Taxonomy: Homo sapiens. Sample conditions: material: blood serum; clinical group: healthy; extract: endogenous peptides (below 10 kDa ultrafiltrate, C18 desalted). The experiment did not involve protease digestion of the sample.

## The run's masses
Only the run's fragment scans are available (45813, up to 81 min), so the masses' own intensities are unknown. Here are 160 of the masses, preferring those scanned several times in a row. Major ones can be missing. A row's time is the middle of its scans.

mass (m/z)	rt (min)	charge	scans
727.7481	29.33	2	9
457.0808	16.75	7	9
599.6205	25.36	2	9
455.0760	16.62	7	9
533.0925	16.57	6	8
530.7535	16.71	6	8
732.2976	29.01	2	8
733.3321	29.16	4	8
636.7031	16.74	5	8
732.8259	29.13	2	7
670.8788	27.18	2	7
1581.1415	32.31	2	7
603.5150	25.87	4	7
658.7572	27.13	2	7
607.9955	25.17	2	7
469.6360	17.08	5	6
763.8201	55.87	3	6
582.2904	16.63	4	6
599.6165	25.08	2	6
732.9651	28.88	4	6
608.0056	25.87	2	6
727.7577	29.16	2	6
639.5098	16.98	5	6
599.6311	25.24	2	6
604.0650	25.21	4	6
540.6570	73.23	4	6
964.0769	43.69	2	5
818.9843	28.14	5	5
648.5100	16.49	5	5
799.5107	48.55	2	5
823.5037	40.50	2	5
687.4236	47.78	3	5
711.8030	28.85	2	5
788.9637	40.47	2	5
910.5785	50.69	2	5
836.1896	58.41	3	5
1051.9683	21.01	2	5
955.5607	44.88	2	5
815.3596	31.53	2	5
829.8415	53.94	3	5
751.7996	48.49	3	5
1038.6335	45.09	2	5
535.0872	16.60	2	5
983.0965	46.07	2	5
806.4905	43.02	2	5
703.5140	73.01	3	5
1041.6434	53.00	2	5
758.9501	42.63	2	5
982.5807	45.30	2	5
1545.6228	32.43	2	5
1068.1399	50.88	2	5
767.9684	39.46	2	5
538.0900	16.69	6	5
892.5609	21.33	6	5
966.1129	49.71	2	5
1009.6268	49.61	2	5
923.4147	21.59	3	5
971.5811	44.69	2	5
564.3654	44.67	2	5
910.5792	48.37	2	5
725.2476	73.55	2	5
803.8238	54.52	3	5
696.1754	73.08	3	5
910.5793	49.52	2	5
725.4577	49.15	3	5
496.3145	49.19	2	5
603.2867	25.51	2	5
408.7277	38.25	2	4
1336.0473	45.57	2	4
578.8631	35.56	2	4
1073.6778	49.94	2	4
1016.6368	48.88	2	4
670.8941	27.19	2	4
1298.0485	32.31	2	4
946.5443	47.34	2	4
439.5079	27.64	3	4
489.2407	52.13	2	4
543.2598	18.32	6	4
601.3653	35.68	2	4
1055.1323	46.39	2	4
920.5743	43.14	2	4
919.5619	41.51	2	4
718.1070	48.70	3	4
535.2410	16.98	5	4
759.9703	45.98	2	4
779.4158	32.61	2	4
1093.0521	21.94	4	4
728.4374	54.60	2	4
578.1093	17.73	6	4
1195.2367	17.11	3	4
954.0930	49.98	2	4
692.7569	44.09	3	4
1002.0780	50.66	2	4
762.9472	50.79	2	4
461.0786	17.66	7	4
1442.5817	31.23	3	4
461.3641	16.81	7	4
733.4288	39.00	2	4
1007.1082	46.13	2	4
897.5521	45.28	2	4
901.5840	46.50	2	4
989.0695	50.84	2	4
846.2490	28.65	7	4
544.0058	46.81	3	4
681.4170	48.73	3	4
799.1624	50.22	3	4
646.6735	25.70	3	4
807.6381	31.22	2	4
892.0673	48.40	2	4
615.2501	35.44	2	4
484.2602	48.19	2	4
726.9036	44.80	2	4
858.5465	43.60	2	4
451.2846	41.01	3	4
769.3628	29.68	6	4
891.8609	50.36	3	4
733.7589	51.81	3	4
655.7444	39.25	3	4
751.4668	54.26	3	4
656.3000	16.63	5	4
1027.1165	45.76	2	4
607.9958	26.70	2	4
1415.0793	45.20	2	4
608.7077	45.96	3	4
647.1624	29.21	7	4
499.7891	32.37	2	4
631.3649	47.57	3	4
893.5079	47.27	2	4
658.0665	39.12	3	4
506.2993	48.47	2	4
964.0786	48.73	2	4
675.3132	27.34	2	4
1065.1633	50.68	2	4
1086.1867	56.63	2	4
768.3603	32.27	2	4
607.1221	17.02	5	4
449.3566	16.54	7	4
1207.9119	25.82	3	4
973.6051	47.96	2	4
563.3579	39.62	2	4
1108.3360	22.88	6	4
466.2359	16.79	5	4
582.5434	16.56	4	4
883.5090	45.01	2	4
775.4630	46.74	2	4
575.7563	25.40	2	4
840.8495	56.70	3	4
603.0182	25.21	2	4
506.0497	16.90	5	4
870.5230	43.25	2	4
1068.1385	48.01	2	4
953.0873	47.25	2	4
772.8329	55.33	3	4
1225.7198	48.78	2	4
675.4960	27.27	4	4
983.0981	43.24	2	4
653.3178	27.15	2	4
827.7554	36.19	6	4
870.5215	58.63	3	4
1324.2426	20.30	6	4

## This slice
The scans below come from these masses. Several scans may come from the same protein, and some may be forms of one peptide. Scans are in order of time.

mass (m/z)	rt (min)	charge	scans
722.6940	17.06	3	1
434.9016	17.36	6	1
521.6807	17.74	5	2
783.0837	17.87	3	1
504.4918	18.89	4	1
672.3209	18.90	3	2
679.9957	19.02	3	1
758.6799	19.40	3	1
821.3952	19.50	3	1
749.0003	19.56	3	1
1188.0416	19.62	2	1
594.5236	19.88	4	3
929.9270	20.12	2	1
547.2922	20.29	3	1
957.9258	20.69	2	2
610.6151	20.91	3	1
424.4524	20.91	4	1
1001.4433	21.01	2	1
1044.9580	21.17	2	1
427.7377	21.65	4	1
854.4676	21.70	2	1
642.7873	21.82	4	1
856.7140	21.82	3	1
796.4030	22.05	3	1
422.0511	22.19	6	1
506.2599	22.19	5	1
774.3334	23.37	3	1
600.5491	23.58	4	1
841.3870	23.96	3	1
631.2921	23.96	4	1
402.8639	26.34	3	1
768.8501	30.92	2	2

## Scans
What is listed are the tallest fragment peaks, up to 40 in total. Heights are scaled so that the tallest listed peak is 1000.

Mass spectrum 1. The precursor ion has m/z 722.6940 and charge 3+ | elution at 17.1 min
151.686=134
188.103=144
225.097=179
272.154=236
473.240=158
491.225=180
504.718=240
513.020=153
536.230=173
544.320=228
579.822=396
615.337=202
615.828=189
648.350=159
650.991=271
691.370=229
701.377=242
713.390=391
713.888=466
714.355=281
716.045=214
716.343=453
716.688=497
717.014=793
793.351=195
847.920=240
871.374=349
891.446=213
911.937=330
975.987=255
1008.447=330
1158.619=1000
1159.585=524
Fragment ions:
m/z 544.320: y5
m/z 691.370: y6 +F
m/z 891.446: y8 +AE
m/z 1158.619: y11 +PGI
m/z 579.822: y11++
m/z 648.350: y12++ +H
m/z 911.937: y17++
m/z 975.987: y18++ +K
m/z 650.991: y18+++
m/z 473.240: b4
m/z 871.374: b8
m/z 1008.447: b9 +H
m/z 504.718: b9++
m/z 716.343: b7-H2O
m/z 188.103: a2
m/z 716.688: p-H2O+++
m/z 717.014: p-NH3+++
m/z 225.097: int. SH
Leading candidate: NTKESSSHHPGIAEFPSRGK
Reliability: 90%

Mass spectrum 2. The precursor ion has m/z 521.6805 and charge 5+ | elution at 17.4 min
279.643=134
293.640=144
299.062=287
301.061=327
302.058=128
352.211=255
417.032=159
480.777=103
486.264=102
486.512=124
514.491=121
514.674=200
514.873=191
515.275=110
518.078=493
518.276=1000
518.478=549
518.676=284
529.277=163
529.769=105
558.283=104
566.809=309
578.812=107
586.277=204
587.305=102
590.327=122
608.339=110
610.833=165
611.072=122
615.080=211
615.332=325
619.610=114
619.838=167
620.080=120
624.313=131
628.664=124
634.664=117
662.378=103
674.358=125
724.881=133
Fragment ions:
m/z 590.327: y5
m/z 352.211: y6++ +L
m/z 480.777: y8++ +KE
m/z 566.809: y10++ +GD
m/z 674.358: y12++ +SK
m/z 724.881: y13++ +T
m/z 586.277: b4
m/z 293.640: b4++
m/z 529.277: b8++
m/z 578.812: b9++ +V
m/z 634.664: b16+++
m/z 529.769: y9-NH3++
m/z 558.283: y10-NH3++
m/z 518.078: p-H2O^5
m/z 518.276: p-NH3^5
m/z 486.264: int. DKEL
m/z 518.478: p-NH3^5 isotope
m/z 518.676: p-NH3^5 2nd isotope
Leading candidate: REYHTEKLVTSKGDKELRTGKE
Reliability: 90%

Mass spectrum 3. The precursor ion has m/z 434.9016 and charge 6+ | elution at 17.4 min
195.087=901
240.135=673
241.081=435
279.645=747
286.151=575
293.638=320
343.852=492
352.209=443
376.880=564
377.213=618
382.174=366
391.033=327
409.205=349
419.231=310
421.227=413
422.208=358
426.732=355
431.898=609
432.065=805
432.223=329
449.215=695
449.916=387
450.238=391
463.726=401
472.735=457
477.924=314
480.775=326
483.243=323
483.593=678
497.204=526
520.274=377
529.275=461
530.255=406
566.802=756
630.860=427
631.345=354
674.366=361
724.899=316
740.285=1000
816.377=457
The same neutral mass as scan 2, at another charge and at about the same time. The peaks in common include that scan's b4++, b8++, y6++, y8++, y10++ and y12++.
Fragment ions:
m/z 352.209: y6++
m/z 480.775: y8++ +KE
m/z 566.802: y10++ +GD
m/z 630.860: y11++ +K
m/z 674.366: y12++ +S
m/z 449.916: y12+++
m/z 724.899: y13++ +T
m/z 483.593: y13+++
m/z 286.151: b2 +RE
m/z 449.215: b3 +Y
m/z 293.638: b4++ +H
m/z 816.377: b6 +TE
m/z 472.735: b7++ +K
m/z 529.275: b8++ +L
m/z 463.726: b7-H2O++
m/z 520.274: b8-H2O++
m/z 421.227: a3
m/z 431.898: p-H2O^6
m/z 432.065: p-NH3^6
Leading candidate: REYHTEKLVTSKGDKELRTGKE
Reliability: 99%

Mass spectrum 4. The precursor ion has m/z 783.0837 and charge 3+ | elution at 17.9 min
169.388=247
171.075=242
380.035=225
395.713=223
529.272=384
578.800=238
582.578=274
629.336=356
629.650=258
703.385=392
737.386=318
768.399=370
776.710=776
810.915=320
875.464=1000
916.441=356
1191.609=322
Fragment ions:
m/z 703.385: y6
m/z 875.464: y8 +GD
m/z 1191.609: y11 +TSK
m/z 529.272: b8++
m/z 578.800: b9++ +V
m/z 629.336: b10++ +T
Leading candidate: REYHTEKLVTSKGDKELRTG
Reliability: 90%

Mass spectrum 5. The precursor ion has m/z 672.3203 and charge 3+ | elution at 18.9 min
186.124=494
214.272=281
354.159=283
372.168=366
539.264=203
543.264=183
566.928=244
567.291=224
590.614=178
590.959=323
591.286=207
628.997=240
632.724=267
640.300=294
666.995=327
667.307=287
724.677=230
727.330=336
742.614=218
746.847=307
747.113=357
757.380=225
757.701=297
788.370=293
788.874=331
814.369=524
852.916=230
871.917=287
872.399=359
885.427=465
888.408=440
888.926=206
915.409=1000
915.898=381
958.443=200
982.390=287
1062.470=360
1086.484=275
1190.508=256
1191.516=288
Fragment ions:
m/z 539.264: y4
m/z 640.300: y5 +T
m/z 727.330: y6 +S
m/z 814.369: y7 +S
m/z 915.409: y8 +T
m/z 1062.470: y9 +F
m/z 1190.508: y10 +Q
m/z 871.917: y15++
m/z 186.124: b2 +GK
m/z 1191.516: y10 isotope
Leading candidate: GKSSSYSKQFTSSTSYNR
Reliability: 99%

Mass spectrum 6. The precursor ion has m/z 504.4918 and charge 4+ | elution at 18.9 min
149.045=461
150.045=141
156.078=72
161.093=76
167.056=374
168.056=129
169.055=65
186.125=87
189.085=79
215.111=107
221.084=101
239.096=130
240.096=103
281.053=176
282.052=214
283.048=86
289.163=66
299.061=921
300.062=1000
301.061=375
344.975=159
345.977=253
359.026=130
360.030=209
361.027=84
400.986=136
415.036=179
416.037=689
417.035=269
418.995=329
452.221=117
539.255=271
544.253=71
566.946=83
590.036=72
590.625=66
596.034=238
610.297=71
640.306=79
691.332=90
The same neutral mass as scan 5, at another charge and at about the same time. The peaks in common include that scan's b2, y4 and y5.
Fragment ions:
m/z 289.163: y2 +NR
m/z 452.221: y3 +Y
m/z 539.255: y4 +S
m/z 640.306: y5 +T
m/z 186.125: b2 +GK
m/z 610.297: b6
m/z 215.111: b5-H2O++
Leading candidate: GKSSSYSKQFTSSTSYNR
Reliability: 90%

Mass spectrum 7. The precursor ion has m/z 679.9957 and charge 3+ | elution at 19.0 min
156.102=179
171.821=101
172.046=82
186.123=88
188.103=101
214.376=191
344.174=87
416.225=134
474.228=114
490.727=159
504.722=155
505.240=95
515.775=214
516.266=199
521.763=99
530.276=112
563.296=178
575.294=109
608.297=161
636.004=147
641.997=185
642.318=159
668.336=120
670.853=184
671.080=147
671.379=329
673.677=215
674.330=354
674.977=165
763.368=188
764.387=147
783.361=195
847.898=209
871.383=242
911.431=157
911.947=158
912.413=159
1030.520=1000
Against scan 1, this peptide measures about 128.09 Da lighter. Shared peaks include scan 1's b8 and b9++. Shifted by that mass, divided by the ion's charge: scan 1's y5 to 416.225 (y4 here), y8 to 763.368 (y7 here), y11 to 1030.520 (y10 here), y11++ to 515.775 (y10++ here), y17++ to 847.898 (y16++ here).
Fragment ions:
m/z 416.225: y4
m/z 563.296: y5 +F
m/z 763.368: y7 +AE
m/z 1030.520: y10 +PGI
m/z 515.775: y10++
m/z 783.361: y15++
m/z 847.898: y16++ +E
m/z 911.947: y17++ +K
m/z 608.297: y17+++
m/z 871.383: b8
m/z 504.722: b9++ +H
m/z 575.294: y11-H2O++
m/z 188.103: a2
m/z 674.330: p-NH3+++
Leading candidate: NTKESSSHHPGIAEFPSRG
Reliability: 90%

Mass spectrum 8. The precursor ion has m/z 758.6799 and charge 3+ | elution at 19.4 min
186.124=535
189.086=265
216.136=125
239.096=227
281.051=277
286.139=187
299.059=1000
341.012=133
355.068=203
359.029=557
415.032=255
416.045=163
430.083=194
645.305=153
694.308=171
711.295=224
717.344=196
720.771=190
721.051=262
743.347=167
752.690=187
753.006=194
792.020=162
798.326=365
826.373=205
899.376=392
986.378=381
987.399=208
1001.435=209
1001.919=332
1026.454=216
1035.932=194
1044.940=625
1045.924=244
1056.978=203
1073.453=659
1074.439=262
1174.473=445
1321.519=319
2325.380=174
Relative to scan 5, this peptide measures about 259.08 Da heavier. The peaks in common include that scan's b2. Moved by the same mass: scan 5's y4 to 798.326 (y7 here), y5 to 899.376 (y8 here), y7 to 1073.453 (y10 here), y8 to 1174.473 (y11 here), y9 to 1321.519 (y12 here).
Fragment ions:
m/z 711.295: y6
m/z 798.326: y7 +S
m/z 899.376: y8 +T
m/z 986.378: y9 +S
m/z 1073.453: y10 +S
m/z 1174.473: y11 +T
m/z 1321.519: y12 +F
m/z 1001.435: y18++
m/z 1044.940: y19++ +S
m/z 186.124: b2 +GK
m/z 1035.932: y19-H2O++
m/z 752.690: p-H2O+++
m/z 753.006: p-NH3+++
m/z 1074.439: y10 isotope
Leading candidate: GKSSSYSKQFTSSTSYNRGDS
Reliability: 90%

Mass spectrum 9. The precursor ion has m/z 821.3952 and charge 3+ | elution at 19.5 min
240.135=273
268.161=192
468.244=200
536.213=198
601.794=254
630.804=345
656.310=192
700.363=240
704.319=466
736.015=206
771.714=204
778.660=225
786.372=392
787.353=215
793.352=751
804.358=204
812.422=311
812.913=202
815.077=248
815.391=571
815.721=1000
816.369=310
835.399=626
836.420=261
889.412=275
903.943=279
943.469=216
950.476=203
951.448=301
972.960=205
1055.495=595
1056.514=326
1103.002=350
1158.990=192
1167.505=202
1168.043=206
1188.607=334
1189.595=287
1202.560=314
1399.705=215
Fragment ions:
m/z 1055.495: y10
m/z 1202.560: y11 +F
m/z 601.794: y11++
m/z 835.399: y16++
m/z 903.943: y17++ +H
m/z 1103.002: y21++
m/z 1167.505: y22++ +E
m/z 656.310: b6
m/z 793.352: b7 +H
m/z 630.804: b12++
m/z 704.319: b13++ +F
m/z 1158.990: y22-NH3++
m/z 240.135: b2-H2O
m/z 787.353: b15-H2O++
m/z 815.391: p-H2O+++
m/z 815.721: p-NH3+++
m/z 268.161: int. PGI
m/z 468.244: int. PGIAE
m/z 1056.514: y10 isotope
Leading candidate: KESSSHHPGIAEFPSRGKSSSYS
Reliability: 90%

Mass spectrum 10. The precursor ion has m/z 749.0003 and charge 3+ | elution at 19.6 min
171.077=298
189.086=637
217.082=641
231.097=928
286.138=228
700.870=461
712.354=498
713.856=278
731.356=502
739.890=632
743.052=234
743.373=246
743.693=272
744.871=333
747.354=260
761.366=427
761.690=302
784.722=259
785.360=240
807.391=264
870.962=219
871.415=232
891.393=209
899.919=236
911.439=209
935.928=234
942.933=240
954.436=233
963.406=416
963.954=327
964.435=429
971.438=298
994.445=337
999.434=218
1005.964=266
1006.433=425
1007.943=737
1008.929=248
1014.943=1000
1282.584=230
Fragment ions:
m/z 231.097: y2 +PD
m/z 712.354: y6
m/z 954.436: y9 +GNA
m/z 1282.584: y13
m/z 942.933: y18++
m/z 971.438: y19++ +G
m/z 1014.943: y20++ +S
m/z 217.082: b2 +SE
m/z 963.406: b9
m/z 1007.943: b20++
m/z 1005.964: y20-H2O++
m/z 1006.433: y20-NH3++
m/z 999.434: b20-NH3++
m/z 189.086: a2
Leading candidate: SESGSFRPDSPGSGNARPNNPD
Reliability: 90%

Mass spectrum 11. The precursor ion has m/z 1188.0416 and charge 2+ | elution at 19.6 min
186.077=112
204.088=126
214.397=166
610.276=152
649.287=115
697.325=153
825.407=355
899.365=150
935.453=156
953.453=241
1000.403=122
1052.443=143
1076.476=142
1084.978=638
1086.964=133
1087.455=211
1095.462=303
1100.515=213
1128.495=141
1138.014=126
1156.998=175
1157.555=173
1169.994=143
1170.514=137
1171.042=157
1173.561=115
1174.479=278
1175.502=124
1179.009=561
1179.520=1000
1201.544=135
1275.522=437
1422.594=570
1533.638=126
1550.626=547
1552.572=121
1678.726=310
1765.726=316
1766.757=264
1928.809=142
Against scan 8, the neutral mass is about 101.05 Da heavier. Shifted by that mass, divided by the ion's charge: scan 8's y7 to 899.365 (y8 here), y10 to 1174.479 (y11 here), y11 to 1275.522 (y12 here), y12 to 1422.594 (y13 here), y19++ to 1095.462 (y20++ here).
Fragment ions:
m/z 649.287: y6
m/z 899.365: y8 +SY
m/z 1000.403: y9 +T
m/z 1087.455: y10 +S
m/z 1174.479: y11 +S
m/z 1275.522: y12 +T
m/z 1422.594: y13 +F
m/z 1550.626: y14 +Q
m/z 1678.726: y15 +K
m/z 1765.726: y16 +S
m/z 1928.809: y17 +Y
m/z 1095.462: y20++ +SSS
m/z 610.276: b6
m/z 697.325: b7 +S
m/z 825.407: b8 +K
m/z 953.453: b9 +Q
m/z 1100.515: b10 +F
m/z 1201.544: b11 +T
m/z 1084.978: b20++
m/z 1128.495: b21++ +S
m/z 1533.638: y14-NH3
m/z 1086.964: y20-NH3++
m/z 935.453: b9-H2O
m/z 1076.476: b20-NH3++
m/z 1173.561: a11
m/z 1179.009: p-H2O++
m/z 1179.520: p-NH3++
m/z 1175.502: y11 isotope
m/z 1766.757: y16 isotope
Leading candidate: GKSSSYSKQFTSSTSYNRGDST
Reliability: 99%

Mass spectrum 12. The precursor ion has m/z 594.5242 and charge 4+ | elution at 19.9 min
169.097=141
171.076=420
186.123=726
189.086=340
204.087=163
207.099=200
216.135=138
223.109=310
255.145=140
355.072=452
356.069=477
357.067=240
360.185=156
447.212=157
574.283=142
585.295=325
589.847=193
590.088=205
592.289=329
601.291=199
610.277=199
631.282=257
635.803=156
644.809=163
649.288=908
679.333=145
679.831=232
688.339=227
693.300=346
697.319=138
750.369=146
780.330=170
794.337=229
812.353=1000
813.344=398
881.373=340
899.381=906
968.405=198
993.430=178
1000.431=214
The same neutral mass as scan 11, at another charge and at about the same time. Shared peaks include scan 11's b6, b7, y6 and y8.
Fragment ions:
m/z 207.099: y2 +ST
m/z 649.288: y6
m/z 812.353: y7 +Y
m/z 899.381: y8 +S
m/z 1000.431: y9 +T
m/z 186.123: b2 +GK
m/z 360.185: b4 +SS
m/z 447.212: b5 +S
m/z 610.277: b6 +Y
m/z 697.319: b7 +S
m/z 601.291: b11++
m/z 644.809: b12++ +S
m/z 688.339: b13++ +S
m/z 189.086: y2-H2O
m/z 631.282: y6-H2O
m/z 794.337: y7-H2O
m/z 881.373: y8-H2O
m/z 169.097: b2-NH3
m/z 255.145: b3-H2O
m/z 592.289: b6-H2O
m/z 635.803: b12-H2O++
m/z 679.333: b13-H2O++
m/z 679.831: b13-NH3++
m/z 216.135: int. KS
m/z 813.344: y7 isotope
Leading candidate: GKSSSYSKQFTSSTSYNRGDST
Reliability: 99%

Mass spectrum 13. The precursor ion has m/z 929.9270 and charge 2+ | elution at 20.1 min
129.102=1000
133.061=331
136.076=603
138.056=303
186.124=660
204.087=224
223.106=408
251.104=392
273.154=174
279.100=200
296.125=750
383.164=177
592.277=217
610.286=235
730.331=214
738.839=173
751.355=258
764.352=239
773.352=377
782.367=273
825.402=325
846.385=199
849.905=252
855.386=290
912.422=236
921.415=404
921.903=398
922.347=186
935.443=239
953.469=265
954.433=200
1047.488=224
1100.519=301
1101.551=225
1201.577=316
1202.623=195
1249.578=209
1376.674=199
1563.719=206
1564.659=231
Compared with scan 6, the neutral mass is about 156.10 Da lighter. Shared peaks include that scan's b2 and b6. Shifted by that mass: that scan's y2 to 133.061 (y1 here), y3 to 296.125 (y2 here), y4 to 383.164 (y3 here).
Fragment ions:
m/z 133.061: y1 +N
m/z 296.125: y2 +Y
m/z 383.164: y3 +S
m/z 1249.578: y11
m/z 186.124: b2 +GK
m/z 273.154: b3 +S
m/z 610.286: b6 +SSY
m/z 825.402: b8 +SK
m/z 953.469: b9 +Q
m/z 1100.519: b10 +F
m/z 1201.577: b11 +T
m/z 738.839: b14++ +SST
m/z 1563.719: b15 +S
m/z 782.367: b15++
m/z 279.100: y2-NH3
m/z 592.277: b6-H2O
m/z 935.443: b9-H2O
m/z 730.331: b14-NH3++
m/z 773.352: b15-H2O++
m/z 855.386: b16-NH3++
m/z 921.415: p-NH3++
m/z 223.106: int. SY-CO
m/z 251.104: int. SY
m/z 136.076: imm(Y)
m/z 921.903: p-NH3++ isotope
Leading candidate: GKSSSYSKQFTSSTSYN
Reliability: 99%

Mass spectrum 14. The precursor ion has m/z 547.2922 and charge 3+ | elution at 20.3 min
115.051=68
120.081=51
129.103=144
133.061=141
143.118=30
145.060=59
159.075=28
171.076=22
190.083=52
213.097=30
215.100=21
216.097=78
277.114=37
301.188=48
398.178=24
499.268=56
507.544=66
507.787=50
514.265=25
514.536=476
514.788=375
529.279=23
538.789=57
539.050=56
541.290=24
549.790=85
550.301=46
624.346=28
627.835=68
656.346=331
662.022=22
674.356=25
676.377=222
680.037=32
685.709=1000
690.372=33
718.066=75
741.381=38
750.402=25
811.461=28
Fragment ions:
m/z 549.790: y12++
m/z 627.835: y14++ +GV
m/z 741.381: y17++ +GIG
m/z 159.075: b2 +TG
m/z 216.097: b3 +G
m/z 656.346: b9
m/z 541.290: p-H2O+++
m/z 550.301: y12++ isotope
Leading candidate: TGGIGGVGGTGGVGNRAPR
Reliability: 90%

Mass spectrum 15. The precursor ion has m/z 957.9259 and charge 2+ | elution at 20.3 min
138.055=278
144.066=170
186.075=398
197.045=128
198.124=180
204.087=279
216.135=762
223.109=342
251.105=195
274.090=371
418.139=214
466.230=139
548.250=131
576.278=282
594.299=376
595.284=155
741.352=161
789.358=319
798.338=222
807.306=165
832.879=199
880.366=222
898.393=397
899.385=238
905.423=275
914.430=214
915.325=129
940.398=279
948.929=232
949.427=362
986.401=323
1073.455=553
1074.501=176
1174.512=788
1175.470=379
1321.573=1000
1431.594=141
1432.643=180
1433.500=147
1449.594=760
Against scan 8, the neutral mass is about 359.18 Da lighter. The peaks in common include that scan's y7, y8 and y10.
Fragment ions:
m/z 548.250: y5
m/z 798.338: y7 +SY
m/z 899.385: y8 +T
m/z 986.401: y9 +S
m/z 1073.455: y10 +S
m/z 1174.512: y11 +T
m/z 1321.573: y12 +F
m/z 1449.594: y13 +Q
m/z 789.358: y14++ +K
m/z 832.879: y15++ +S
m/z 914.430: y16++ +Y
m/z 251.105: b2 +SY
m/z 466.230: b4 +SK
m/z 594.299: b5 +Q
m/z 741.352: b6 +F
m/z 905.423: b16++
m/z 1431.594: y13-H2O
m/z 1432.643: y13-NH3
m/z 576.278: b5-H2O
m/z 223.109: a2
m/z 948.929: p-H2O++
m/z 949.427: p-NH3++
m/z 198.124: int. SK-H2O
m/z 216.135: int. SK
Leading candidate: SYSKQFTSSTSYNRGDS
Reliability: 99%

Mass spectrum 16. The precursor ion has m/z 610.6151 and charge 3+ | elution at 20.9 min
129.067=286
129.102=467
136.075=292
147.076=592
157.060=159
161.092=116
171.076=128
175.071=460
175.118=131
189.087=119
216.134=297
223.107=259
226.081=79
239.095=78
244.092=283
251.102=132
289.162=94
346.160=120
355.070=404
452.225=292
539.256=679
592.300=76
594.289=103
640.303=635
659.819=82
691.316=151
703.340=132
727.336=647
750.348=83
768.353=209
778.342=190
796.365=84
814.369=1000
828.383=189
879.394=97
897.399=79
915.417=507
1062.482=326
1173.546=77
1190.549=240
Against scan 6, this peptide measures about 185.11 Da lighter. Recurring here: that scan's y2, y3 and y4.
Fragment ions:
m/z 175.118: y1 +R
m/z 289.162: y2 +N
m/z 452.225: y3 +Y
m/z 539.256: y4 +S
m/z 727.336: y6 +ST
m/z 814.369: y7 +S
m/z 1062.482: y9 +FT
m/z 659.819: y11++ +KQ
m/z 703.340: y12++ +S
m/z 175.071: b2 +SS
m/z 768.353: b7
m/z 915.417: b8 +F
m/z 796.365: y7-H2O
m/z 157.060: b2-H2O
m/z 244.092: b3-H2O
m/z 750.348: b7-H2O
m/z 897.399: b8-H2O
m/z 147.076: a2
m/z 161.092: int. TS-CO
m/z 171.076: int. TS-H2O
m/z 189.087: int. TS
m/z 216.134: int. SK
m/z 223.107: int. SY-CO
m/z 251.102: int. SY
m/z 136.075: imm(Y)
Leading candidate: SSSYSKQFTSSTSYNR
Reliability: 99%

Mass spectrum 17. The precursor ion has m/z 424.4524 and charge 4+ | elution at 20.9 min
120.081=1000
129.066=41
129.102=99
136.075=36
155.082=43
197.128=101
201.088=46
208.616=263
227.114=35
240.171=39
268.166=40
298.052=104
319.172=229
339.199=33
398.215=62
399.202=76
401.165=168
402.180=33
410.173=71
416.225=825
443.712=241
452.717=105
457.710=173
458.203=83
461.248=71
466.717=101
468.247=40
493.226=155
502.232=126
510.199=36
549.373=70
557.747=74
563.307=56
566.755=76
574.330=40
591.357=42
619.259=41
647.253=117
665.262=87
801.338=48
Fragment ions:
m/z 319.172: y3 +SRG
m/z 416.225: y4 +P
m/z 208.616: y4++
m/z 665.262: b6
m/z 410.173: b8++ +PG
m/z 466.717: b9++ +I
m/z 502.232: b10++ +A
m/z 566.755: b11++ +E
m/z 398.215: y4-H2O
m/z 399.202: y4-NH3
m/z 510.199: b5-H2O
m/z 647.253: b6-H2O
m/z 401.165: b8-H2O++
m/z 457.710: b9-H2O++
m/z 493.226: b10-H2O++
m/z 557.747: b11-H2O++
m/z 155.082: int. PG
m/z 201.088: int. AE
m/z 268.166: int. PGI
m/z 339.199: int. PGIA
m/z 468.247: int. PGIAE
m/z 120.081: imm(F)
Leading candidate: ESSSHHPGIAEFPSRG
Reliability: 90%

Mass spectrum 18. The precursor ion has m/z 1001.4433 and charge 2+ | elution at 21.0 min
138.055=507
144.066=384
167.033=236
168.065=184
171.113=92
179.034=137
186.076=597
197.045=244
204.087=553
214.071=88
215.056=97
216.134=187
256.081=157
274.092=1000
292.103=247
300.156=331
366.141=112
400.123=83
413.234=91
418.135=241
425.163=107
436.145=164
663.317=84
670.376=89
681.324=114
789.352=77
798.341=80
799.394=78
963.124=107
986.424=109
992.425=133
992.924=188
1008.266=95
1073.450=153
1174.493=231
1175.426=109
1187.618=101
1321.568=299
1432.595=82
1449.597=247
Against scan 15, this peptide measures about 87.03 Da heavier. Shared peaks include scan 15's y7, y10, y11, y12, y13 and y14++. Moved by the same mass: that scan's b5 to 681.324 (b6 here), y8 to 986.424 (y9 here).
Fragment ions:
m/z 798.341: y7
m/z 986.424: y9 +ST
m/z 1073.450: y10 +S
m/z 1174.493: y11 +T
m/z 1321.568: y12 +F
m/z 1449.597: y13 +Q
m/z 789.352: y14++ +K
m/z 425.163: b4
m/z 681.324: b6 +KQ
m/z 1432.595: y13-NH3
m/z 663.317: b6-H2O
m/z 992.425: p-H2O++
m/z 992.924: p-NH3++
Leading candidate: SSYSKQFTSSTSYNRGDS
Reliability: 90%

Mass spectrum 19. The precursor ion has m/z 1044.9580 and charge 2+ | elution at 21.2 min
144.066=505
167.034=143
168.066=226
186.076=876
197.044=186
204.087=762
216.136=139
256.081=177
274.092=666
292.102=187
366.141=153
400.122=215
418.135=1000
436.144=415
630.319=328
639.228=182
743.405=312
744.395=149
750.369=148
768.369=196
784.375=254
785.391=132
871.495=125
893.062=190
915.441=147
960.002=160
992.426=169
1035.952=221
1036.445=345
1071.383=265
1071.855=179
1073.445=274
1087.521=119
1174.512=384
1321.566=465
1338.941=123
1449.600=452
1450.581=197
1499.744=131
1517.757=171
Relative to scan 18, the neutral mass is about 87.03 Da heavier. Recurring here: that scan's y10, y11, y12 and y13. Moved by the same mass: that scan's b6 to 768.369 (b7 here).
Fragment ions:
m/z 1073.445: y10
m/z 1174.512: y11 +T
m/z 1321.566: y12 +F
m/z 1449.600: y13 +Q
m/z 768.369: b7
m/z 915.441: b8 +F
m/z 992.426: b18++
m/z 750.369: b7-H2O
m/z 1035.952: p-H2O++
m/z 1036.445: p-NH3++
m/z 1450.581: y13 isotope
Leading candidate: SSSYSKQFTSSTSYNRGDS
Reliability: 90%

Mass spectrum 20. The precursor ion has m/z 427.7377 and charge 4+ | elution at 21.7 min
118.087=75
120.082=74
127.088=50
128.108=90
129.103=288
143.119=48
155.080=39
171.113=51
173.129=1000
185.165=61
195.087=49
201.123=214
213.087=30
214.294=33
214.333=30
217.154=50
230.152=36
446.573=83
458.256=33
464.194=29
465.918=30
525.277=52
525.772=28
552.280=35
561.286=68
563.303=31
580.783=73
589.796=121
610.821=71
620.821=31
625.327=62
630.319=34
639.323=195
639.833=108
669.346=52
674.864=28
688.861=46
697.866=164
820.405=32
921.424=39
Fragment ions:
m/z 118.087: y1 +V
m/z 217.154: y2 +V
m/z 563.303: y10++
m/z 620.821: y11++ +D
m/z 669.346: y12++ +P
m/z 446.573: y12+++
m/z 697.866: y13++ +G
m/z 201.123: b2 +TV
m/z 688.861: y13-H2O++
m/z 173.129: a2
m/z 127.088: int. GP-CO
m/z 143.119: int. IG-CO
m/z 155.080: int. GP
m/z 171.113: int. IG
m/z 195.087: int. GH
m/z 213.087: int. PD
m/z 230.152: int. TK
m/z 458.256: int. KEVT
Leading candidate: TVIGPDGHKEVTKEVV
Reliability: 90%

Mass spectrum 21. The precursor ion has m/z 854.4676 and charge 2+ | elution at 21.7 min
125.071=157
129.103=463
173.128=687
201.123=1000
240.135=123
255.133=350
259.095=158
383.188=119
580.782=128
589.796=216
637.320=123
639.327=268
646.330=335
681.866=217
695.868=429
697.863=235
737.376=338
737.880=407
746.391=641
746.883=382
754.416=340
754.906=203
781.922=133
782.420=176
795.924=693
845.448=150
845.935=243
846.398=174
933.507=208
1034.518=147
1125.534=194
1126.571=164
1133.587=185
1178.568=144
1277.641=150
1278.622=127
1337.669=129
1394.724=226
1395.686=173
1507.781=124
Fragment ions:
m/z 1394.724: y13
m/z 697.863: y13++
m/z 1507.781: y14 +I
m/z 754.416: y14++
m/z 201.123: b2 +TV
m/z 1034.518: b10
m/z 1133.587: b11 +V
m/z 681.866: b13++ +TK
m/z 746.391: b14++ +E
m/z 795.924: b15++ +V
m/z 737.376: b14-H2O++
m/z 737.880: b14-NH3++
m/z 173.128: a2
m/z 845.448: p-H2O++
m/z 845.935: p-NH3++
m/z 383.188: int. IGPD
m/z 746.883: b14++ isotope
m/z 754.906: y14++ isotope
Leading candidate: TVIGPDGHKEVTKEVV
Reliability: 99%

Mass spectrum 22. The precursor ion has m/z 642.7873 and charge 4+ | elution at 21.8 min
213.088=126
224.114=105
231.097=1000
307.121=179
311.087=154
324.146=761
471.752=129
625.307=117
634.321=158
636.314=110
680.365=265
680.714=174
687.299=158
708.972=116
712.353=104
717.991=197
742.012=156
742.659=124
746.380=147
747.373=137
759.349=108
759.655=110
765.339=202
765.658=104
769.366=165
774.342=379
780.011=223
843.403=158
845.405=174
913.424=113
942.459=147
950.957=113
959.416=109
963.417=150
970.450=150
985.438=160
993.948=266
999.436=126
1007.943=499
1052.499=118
Fragment ions:
m/z 231.097: y2 +PD
m/z 712.353: y6
m/z 324.146: b2 +WH
m/z 687.299: b12++
m/z 742.012: b21+++
m/z 780.011: b22+++ +N
m/z 213.088: y2-H2O
m/z 765.339: y7-H2O
Leading candidate: WHSESGSFRPDSPGSGNARPNNPD
Reliability: 60%

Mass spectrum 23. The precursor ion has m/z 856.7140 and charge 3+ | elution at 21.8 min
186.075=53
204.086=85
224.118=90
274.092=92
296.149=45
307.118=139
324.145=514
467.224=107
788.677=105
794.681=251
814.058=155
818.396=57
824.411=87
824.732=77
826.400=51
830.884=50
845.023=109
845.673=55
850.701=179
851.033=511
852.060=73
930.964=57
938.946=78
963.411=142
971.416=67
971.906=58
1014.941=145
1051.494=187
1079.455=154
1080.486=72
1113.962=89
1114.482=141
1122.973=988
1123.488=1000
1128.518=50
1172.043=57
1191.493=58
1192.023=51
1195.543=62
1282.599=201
Compared with scan 10, the neutral mass is about 323.14 Da heavier. The peaks in common include that scan's y13, y19++ and y20++.
Fragment ions:
m/z 1195.543: y12
m/z 1282.599: y13 +S
m/z 971.416: y19++
m/z 1014.941: y20++ +S
m/z 1079.455: y21++ +E
m/z 1122.973: y22++ +S
m/z 1191.493: y23++ +H
m/z 794.681: y23+++
m/z 324.145: b2 +WH
m/z 1080.486: y11-H2O
m/z 1113.962: y22-H2O++
m/z 1114.482: y22-NH3++
m/z 296.149: a2
m/z 850.701: p-H2O+++
m/z 851.033: p-NH3+++
m/z 971.906: y19++ isotope
m/z 1123.488: y22++ isotope
Leading candidate: WHSESGSFRPDSPGSGNARPNNPD
Reliability: 90%

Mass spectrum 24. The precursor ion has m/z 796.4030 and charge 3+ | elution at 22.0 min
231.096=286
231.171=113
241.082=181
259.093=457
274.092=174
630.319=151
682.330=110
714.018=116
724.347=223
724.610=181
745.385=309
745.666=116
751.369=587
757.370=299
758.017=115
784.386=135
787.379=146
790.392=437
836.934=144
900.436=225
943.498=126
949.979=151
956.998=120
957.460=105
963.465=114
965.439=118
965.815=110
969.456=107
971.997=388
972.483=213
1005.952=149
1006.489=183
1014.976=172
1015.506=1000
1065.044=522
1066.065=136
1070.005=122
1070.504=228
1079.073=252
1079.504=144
Fragment ions:
m/z 231.171: y2 +LV
m/z 836.934: y14++
m/z 943.498: y16++ +NV
m/z 971.997: y17++ +G
m/z 1015.506: y18++ +S
m/z 1065.044: y19++ +V
m/z 259.093: b2 +EE
m/z 1014.976: b18++
m/z 963.465: y17-NH3++
m/z 241.082: b2-H2O
m/z 1005.952: b18-H2O++
m/z 1006.489: b18-NH3++
m/z 1070.005: b19-H2O++
m/z 1070.504: b19-NH3++
m/z 231.096: a2
m/z 790.392: p-H2O+++
m/z 972.483: y17++ isotope
Leading candidate: EEVSGNVSPGTRREYHTEKLV
Reliability: 90%

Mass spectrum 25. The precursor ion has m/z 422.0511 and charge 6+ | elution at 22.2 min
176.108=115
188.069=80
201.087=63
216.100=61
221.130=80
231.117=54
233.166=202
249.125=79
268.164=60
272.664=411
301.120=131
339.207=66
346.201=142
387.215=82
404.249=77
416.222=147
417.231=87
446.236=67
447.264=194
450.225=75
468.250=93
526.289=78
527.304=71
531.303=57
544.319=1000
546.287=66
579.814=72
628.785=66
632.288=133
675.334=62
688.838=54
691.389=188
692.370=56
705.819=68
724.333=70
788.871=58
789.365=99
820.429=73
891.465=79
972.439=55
Compared with scan 1, this peptide measures about 361.20 Da heavier. Recurring here: scan 1's y5, y8 and y11++.
Fragment ions:
m/z 447.264: y4
m/z 544.319: y5 +P
m/z 272.664: y5++
m/z 691.389: y6 +F
m/z 346.201: y6++
m/z 820.429: y7 +E
m/z 891.465: y8 +A
m/z 446.236: y8++
m/z 579.814: y11++ +PGI
m/z 233.166: a2
m/z 201.087: int. AE
m/z 216.100: int. TN
m/z 221.130: int. FT-CO
m/z 231.117: int. FT-H2O
m/z 249.125: int. FT
m/z 268.164: int. PGI
m/z 339.207: int. PGIA
m/z 468.250: int. PGIAE
Leading candidate: IFTNTKESSSHHPGIAEFPSRGK
Reliability: 90%

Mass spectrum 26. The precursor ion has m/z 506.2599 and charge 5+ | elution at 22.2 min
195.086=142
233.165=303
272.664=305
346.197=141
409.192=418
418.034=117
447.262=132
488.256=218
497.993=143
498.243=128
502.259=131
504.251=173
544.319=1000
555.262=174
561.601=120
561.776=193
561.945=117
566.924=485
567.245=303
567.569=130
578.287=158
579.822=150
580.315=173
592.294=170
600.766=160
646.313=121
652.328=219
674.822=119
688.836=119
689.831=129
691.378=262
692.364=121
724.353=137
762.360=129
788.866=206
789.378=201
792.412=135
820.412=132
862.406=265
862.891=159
Same neutral mass as scan 25, at another charge and at about the same time. Recurring here: scan 25's y4, y5, y5++, y6, y6++, y7 and y11++.
Fragment ions:
m/z 447.262: y4
m/z 544.319: y5 +P
m/z 272.664: y5++
m/z 691.378: y6 +F
m/z 346.197: y6++
m/z 820.412: y7 +E
m/z 579.822: y11++
m/z 762.360: b14++
m/z 233.165: a2
m/z 488.256: int. FPSR
m/z 580.315: y11++ isotope
Leading candidate: IFTNTKESSSHHPGIAEFPSRGK
Reliability: 90%

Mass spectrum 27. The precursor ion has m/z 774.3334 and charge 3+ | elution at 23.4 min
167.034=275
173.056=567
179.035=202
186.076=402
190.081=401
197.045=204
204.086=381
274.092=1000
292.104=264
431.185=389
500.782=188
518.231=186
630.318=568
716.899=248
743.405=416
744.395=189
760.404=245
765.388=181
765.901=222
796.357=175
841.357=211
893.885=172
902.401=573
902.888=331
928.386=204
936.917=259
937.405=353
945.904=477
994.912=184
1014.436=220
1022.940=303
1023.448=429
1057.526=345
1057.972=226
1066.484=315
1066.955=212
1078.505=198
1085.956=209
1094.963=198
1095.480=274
Fragment ions:
m/z 190.081: y2 +GN
m/z 431.185: y5 +PGS
m/z 994.912: y19++
m/z 518.231: b6
m/z 841.357: b8 +WH
m/z 928.386: b9 +S
m/z 796.357: b15++
m/z 902.401: b17++ +PD
m/z 945.904: b18++ +S
m/z 1022.940: b20++ +PG
m/z 1066.484: b21++ +S
m/z 1094.963: b22++ +G
m/z 173.056: y2-NH3
m/z 893.885: b17-NH3++
m/z 936.917: b18-H2O++
m/z 937.405: b18-NH3++
m/z 1014.436: b20-NH3++
m/z 1057.972: b21-NH3++
m/z 1085.956: b22-H2O++
m/z 902.888: b17++ isotope
m/z 1023.448: b20++ isotope
m/z 1095.480: b22++ isotope
Leading candidate: SGSTGQWHSESGSFRPDSPGSGN
Reliability: 90%

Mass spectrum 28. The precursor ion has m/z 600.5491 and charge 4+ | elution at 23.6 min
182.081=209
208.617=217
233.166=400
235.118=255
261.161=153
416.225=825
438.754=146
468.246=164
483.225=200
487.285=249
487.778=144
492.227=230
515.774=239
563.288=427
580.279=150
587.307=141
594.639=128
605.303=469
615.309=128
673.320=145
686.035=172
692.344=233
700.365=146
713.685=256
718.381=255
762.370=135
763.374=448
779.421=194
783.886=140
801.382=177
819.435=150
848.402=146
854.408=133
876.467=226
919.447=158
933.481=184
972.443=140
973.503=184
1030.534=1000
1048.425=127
Against scan 25, the neutral mass is about 128.10 Da lighter. Shifted by that mass, divided by the ion's charge: that scan's y5 to 416.225 (y4 here), y5++ to 208.617 (y4++ here), y6 to 563.288 (y5 here), y7 to 692.344 (y6 here), y8 to 763.374 (y7 here).
Fragment ions:
m/z 416.225: y4
m/z 208.617: y4++
m/z 563.288: y5 +F
m/z 692.344: y6 +E
m/z 763.374: y7 +A
m/z 876.467: y8 +I
m/z 933.481: y9 +G
m/z 1030.534: y10 +P
m/z 515.774: y10++
m/z 713.685: y20+++
m/z 261.161: b2 +IF
m/z 762.370: b14++
m/z 233.166: a2
m/z 468.246: int. PGIAE
m/z 615.309: int. PGIAEF
Leading candidate: IFTNTKESSSHHPGIAEFPSRG
Reliability: 90%
Probable co-eluting peptide: HPEQLITGKEDAANNY (3+), giving y1 182.081, b2 235.118, b4 492.227, b5 605.303, b6 718.381, b7 819.435

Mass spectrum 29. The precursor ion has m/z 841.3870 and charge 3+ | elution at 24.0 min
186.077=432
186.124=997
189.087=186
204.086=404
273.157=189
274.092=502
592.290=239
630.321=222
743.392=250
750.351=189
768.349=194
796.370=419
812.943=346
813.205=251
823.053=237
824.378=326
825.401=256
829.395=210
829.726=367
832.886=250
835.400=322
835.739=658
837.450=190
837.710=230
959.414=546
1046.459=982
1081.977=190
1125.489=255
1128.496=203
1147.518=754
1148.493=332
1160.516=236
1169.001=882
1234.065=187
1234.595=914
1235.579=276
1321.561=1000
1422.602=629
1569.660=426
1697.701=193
Relative to scan 11, this peptide measures about 147.07 Da heavier. Shared peaks include scan 11's b8 and b21++. Shifted by that mass: that scan's y6 to 796.370 (y7 here), y11 to 1321.561 (y12 here), y12 to 1422.602 (y13 here), y13 to 1569.660 (y14 here), y14 to 1697.701 (y15 here).
Fragment ions:
m/z 796.370: y7
m/z 959.414: y8 +Y
m/z 1046.459: y9 +S
m/z 1147.518: y10 +T
m/z 1321.561: y12 +SS
m/z 1422.602: y13 +T
m/z 1569.660: y14 +F
m/z 1697.701: y15 +Q
m/z 1081.977: y19++
m/z 1125.489: y20++ +S
m/z 1169.001: y21++ +S
m/z 186.124: b2 +GK
m/z 273.157: b3 +S
m/z 825.401: b8
m/z 1128.496: b21++
m/z 1160.516: y21-NH3++
m/z 592.290: b6-H2O
m/z 835.400: p-H2O+++
m/z 189.087: int. TS
m/z 835.739: p-H2O+++ isotope
Leading candidate: GKSSSYSKQFTSSTSYNRGDSTF
Reliability: 99%

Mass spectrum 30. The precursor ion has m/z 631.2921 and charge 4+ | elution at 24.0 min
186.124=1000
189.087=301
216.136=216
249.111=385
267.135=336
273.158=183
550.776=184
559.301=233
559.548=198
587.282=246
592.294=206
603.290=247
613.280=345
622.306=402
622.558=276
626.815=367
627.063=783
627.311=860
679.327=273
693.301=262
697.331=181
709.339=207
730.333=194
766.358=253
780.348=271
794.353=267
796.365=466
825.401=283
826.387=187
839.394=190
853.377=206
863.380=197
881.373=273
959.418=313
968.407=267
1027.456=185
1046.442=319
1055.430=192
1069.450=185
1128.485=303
Same neutral mass as scan 29, at another charge and at about the same time. Shared peaks include that scan's b2, b3, b8, b21++, y7, y8 and y9.
Fragment ions:
m/z 267.135: y2 +TF
m/z 796.365: y7
m/z 959.418: y8 +Y
m/z 1046.442: y9 +S
m/z 186.124: b2 +GK
m/z 273.158: b3 +S
m/z 697.331: b7
m/z 825.401: b8 +K
m/z 550.776: b10++ +QF
m/z 1027.456: b19++
m/z 1128.485: b21++ +DS
m/z 592.294: b6-H2O
m/z 679.327: b7-H2O
m/z 730.333: b14-NH3++
Leading candidate: GKSSSYSKQFTSSTSYNRGDSTF
Reliability: 90%

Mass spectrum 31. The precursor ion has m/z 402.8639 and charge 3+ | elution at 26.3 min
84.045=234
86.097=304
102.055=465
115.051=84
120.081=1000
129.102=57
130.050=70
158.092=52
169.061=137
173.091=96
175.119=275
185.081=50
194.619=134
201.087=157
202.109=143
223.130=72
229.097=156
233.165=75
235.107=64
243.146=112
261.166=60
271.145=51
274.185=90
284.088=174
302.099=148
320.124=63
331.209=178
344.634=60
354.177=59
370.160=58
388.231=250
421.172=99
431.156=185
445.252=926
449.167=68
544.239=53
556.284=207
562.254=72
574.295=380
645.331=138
Fragment ions:
m/z 175.119: y1 +R
m/z 274.185: y2 +V
m/z 331.209: y3 +G
m/z 388.231: y4 +G
m/z 194.619: y4++
m/z 445.252: y5 +G
m/z 223.130: y5++
m/z 574.295: y6 +E
m/z 645.331: y7 +A
m/z 302.099: b3 +EGD
m/z 449.167: b4 +F
m/z 562.254: b5 +L
m/z 158.092: y1-NH3
m/z 556.284: y6-H2O
m/z 169.061: b2-H2O
m/z 284.088: b3-H2O
m/z 431.156: b4-H2O
m/z 544.239: b5-H2O
m/z 102.055: a1
m/z 421.172: a4
m/z 115.051: int. GG
m/z 173.091: int. AE-CO
m/z 201.087: int. AE
m/z 271.145: int. GGGV
m/z 320.124: int. GDF
m/z 84.045: imm(E-H2O)
m/z 86.097: imm(L/I)
m/z 120.081: imm(F)
Leading candidate: EGDFLAEGGGVR
Reliability: 99%

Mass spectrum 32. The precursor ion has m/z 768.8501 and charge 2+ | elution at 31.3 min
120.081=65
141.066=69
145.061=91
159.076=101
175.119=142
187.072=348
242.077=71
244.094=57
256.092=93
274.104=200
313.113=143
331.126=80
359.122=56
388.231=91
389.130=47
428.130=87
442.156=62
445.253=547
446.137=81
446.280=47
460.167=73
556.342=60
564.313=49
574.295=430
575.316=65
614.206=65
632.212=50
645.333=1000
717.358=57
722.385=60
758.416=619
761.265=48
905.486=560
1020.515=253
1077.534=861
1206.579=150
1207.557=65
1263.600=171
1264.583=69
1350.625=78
Compared with scan 31, the neutral mass is about 330.12 Da heavier. Recurring here: scan 31's y1, y4, y5, y6 and y7. Shifted by that mass: that scan's b3 to 632.212 (b7 here).
Fragment ions:
m/z 175.119: y1 +R
m/z 388.231: y4 +GGV
m/z 445.253: y5 +G
m/z 574.295: y6 +E
m/z 645.333: y7 +A
m/z 758.416: y8 +L
m/z 905.486: y9 +F
m/z 1020.515: y10 +D
m/z 1077.534: y11 +G
m/z 1206.579: y12 +E
m/z 1263.600: y13 +G
m/z 1350.625: y14 +S
m/z 187.072: b2 +AD
m/z 274.104: b3 +S
m/z 331.126: b4 +G
m/z 460.167: b5 +E
m/z 632.212: b7 +GD
m/z 256.092: b3-H2O
m/z 313.113: b4-H2O
m/z 442.156: b5-H2O
m/z 614.206: b7-H2O
m/z 159.076: a2
m/z 145.061: int. SG
m/z 244.094: int. GEG
m/z 359.122: int. GEGD
m/z 389.130: int. DSGE
m/z 120.081: imm(F)
m/z 1264.583: y13 isotope
Leading candidate: ADSGEGDFLAEGGGVR
Reliability: 99%

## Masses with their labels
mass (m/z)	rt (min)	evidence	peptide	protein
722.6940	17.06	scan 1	NTKESSSHHPGIAEFPSRGK	FGA
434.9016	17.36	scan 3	REYHTEKLVTSKGDKELRTGKE	FGA
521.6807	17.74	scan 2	REYHTEKLVTSKGDKELRTGKE	FGA
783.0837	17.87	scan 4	REYHTEKLVTSKGDKELRTG	FGA
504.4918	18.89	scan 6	GKSSSYSKQFTSSTSYNR	FGA
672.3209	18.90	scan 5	GKSSSYSKQFTSSTSYNR	FGA
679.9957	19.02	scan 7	NTKESSSHHPGIAEFPSRG	FGA
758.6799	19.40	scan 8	GKSSSYSKQFTSSTSYNRGDS	FGA
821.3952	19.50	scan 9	KESSSHHPGIAEFPSRGKSSSYS	FGA
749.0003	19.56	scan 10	SESGSFRPDSPGSGNARPNNPD	FGA
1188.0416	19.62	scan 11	GKSSSYSKQFTSSTSYNRGDST	FGA
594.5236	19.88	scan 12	GKSSSYSKQFTSSTSYNRGDST	FGA
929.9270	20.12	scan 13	GKSSSYSKQFTSSTSYN	FGA
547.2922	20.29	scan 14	TGGIGGVGGTGGVGNRAPR	MMRN1
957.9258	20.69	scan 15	SYSKQFTSSTSYNRGDS	FGA
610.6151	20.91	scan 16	SSSYSKQFTSSTSYNR	FGA
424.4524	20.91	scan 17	ESSSHHPGIAEFPSRG	FGA
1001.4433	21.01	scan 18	SSYSKQFTSSTSYNRGDS	FGA
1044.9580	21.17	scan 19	SSSYSKQFTSSTSYNRGDS	FGA
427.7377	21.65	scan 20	TVIGPDGHKEVTKEVV	FGA
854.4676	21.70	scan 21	TVIGPDGHKEVTKEVV	FGA
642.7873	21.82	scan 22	WHSESGSFRPDSPGSGNARPNNPD (uncertain)	FGA, if the peptide is right
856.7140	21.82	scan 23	WHSESGSFRPDSPGSGNARPNNPD	FGA
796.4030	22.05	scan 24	EEVSGNVSPGTRREYHTEKLV	FGA
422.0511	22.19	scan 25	IFTNTKESSSHHPGIAEFPSRGK	FGA
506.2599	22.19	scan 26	IFTNTKESSSHHPGIAEFPSRGK	FGA
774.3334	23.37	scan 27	SGSTGQWHSESGSFRPDSPGSGN	FGA
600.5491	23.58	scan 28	IFTNTKESSSHHPGIAEFPSRG	FGA
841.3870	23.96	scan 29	GKSSSYSKQFTSSTSYNRGDSTF	FGA
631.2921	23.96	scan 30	GKSSSYSKQFTSSTSYNRGDSTF	FGA
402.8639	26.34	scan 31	EGDFLAEGGGVR	FGA
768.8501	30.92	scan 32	ADSGEGDFLAEGGGVR	FGA

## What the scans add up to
- Scans 1, 2, 3, 4, 5, 6, 7, 8, 9, 10, 11, 12, 13, 15, 16, 17, 18, 19, 20, 21, 23, 24, 25, 26, 27, 28, 29, 30, 31 and 32: 24 peptides of Fibrinogen alpha chain (FGA, P02671). These scans cover residues 20-35, 380-409, 414-447, 468-483 and 553-596 of its 866 residues. Scan 22 may belong here too.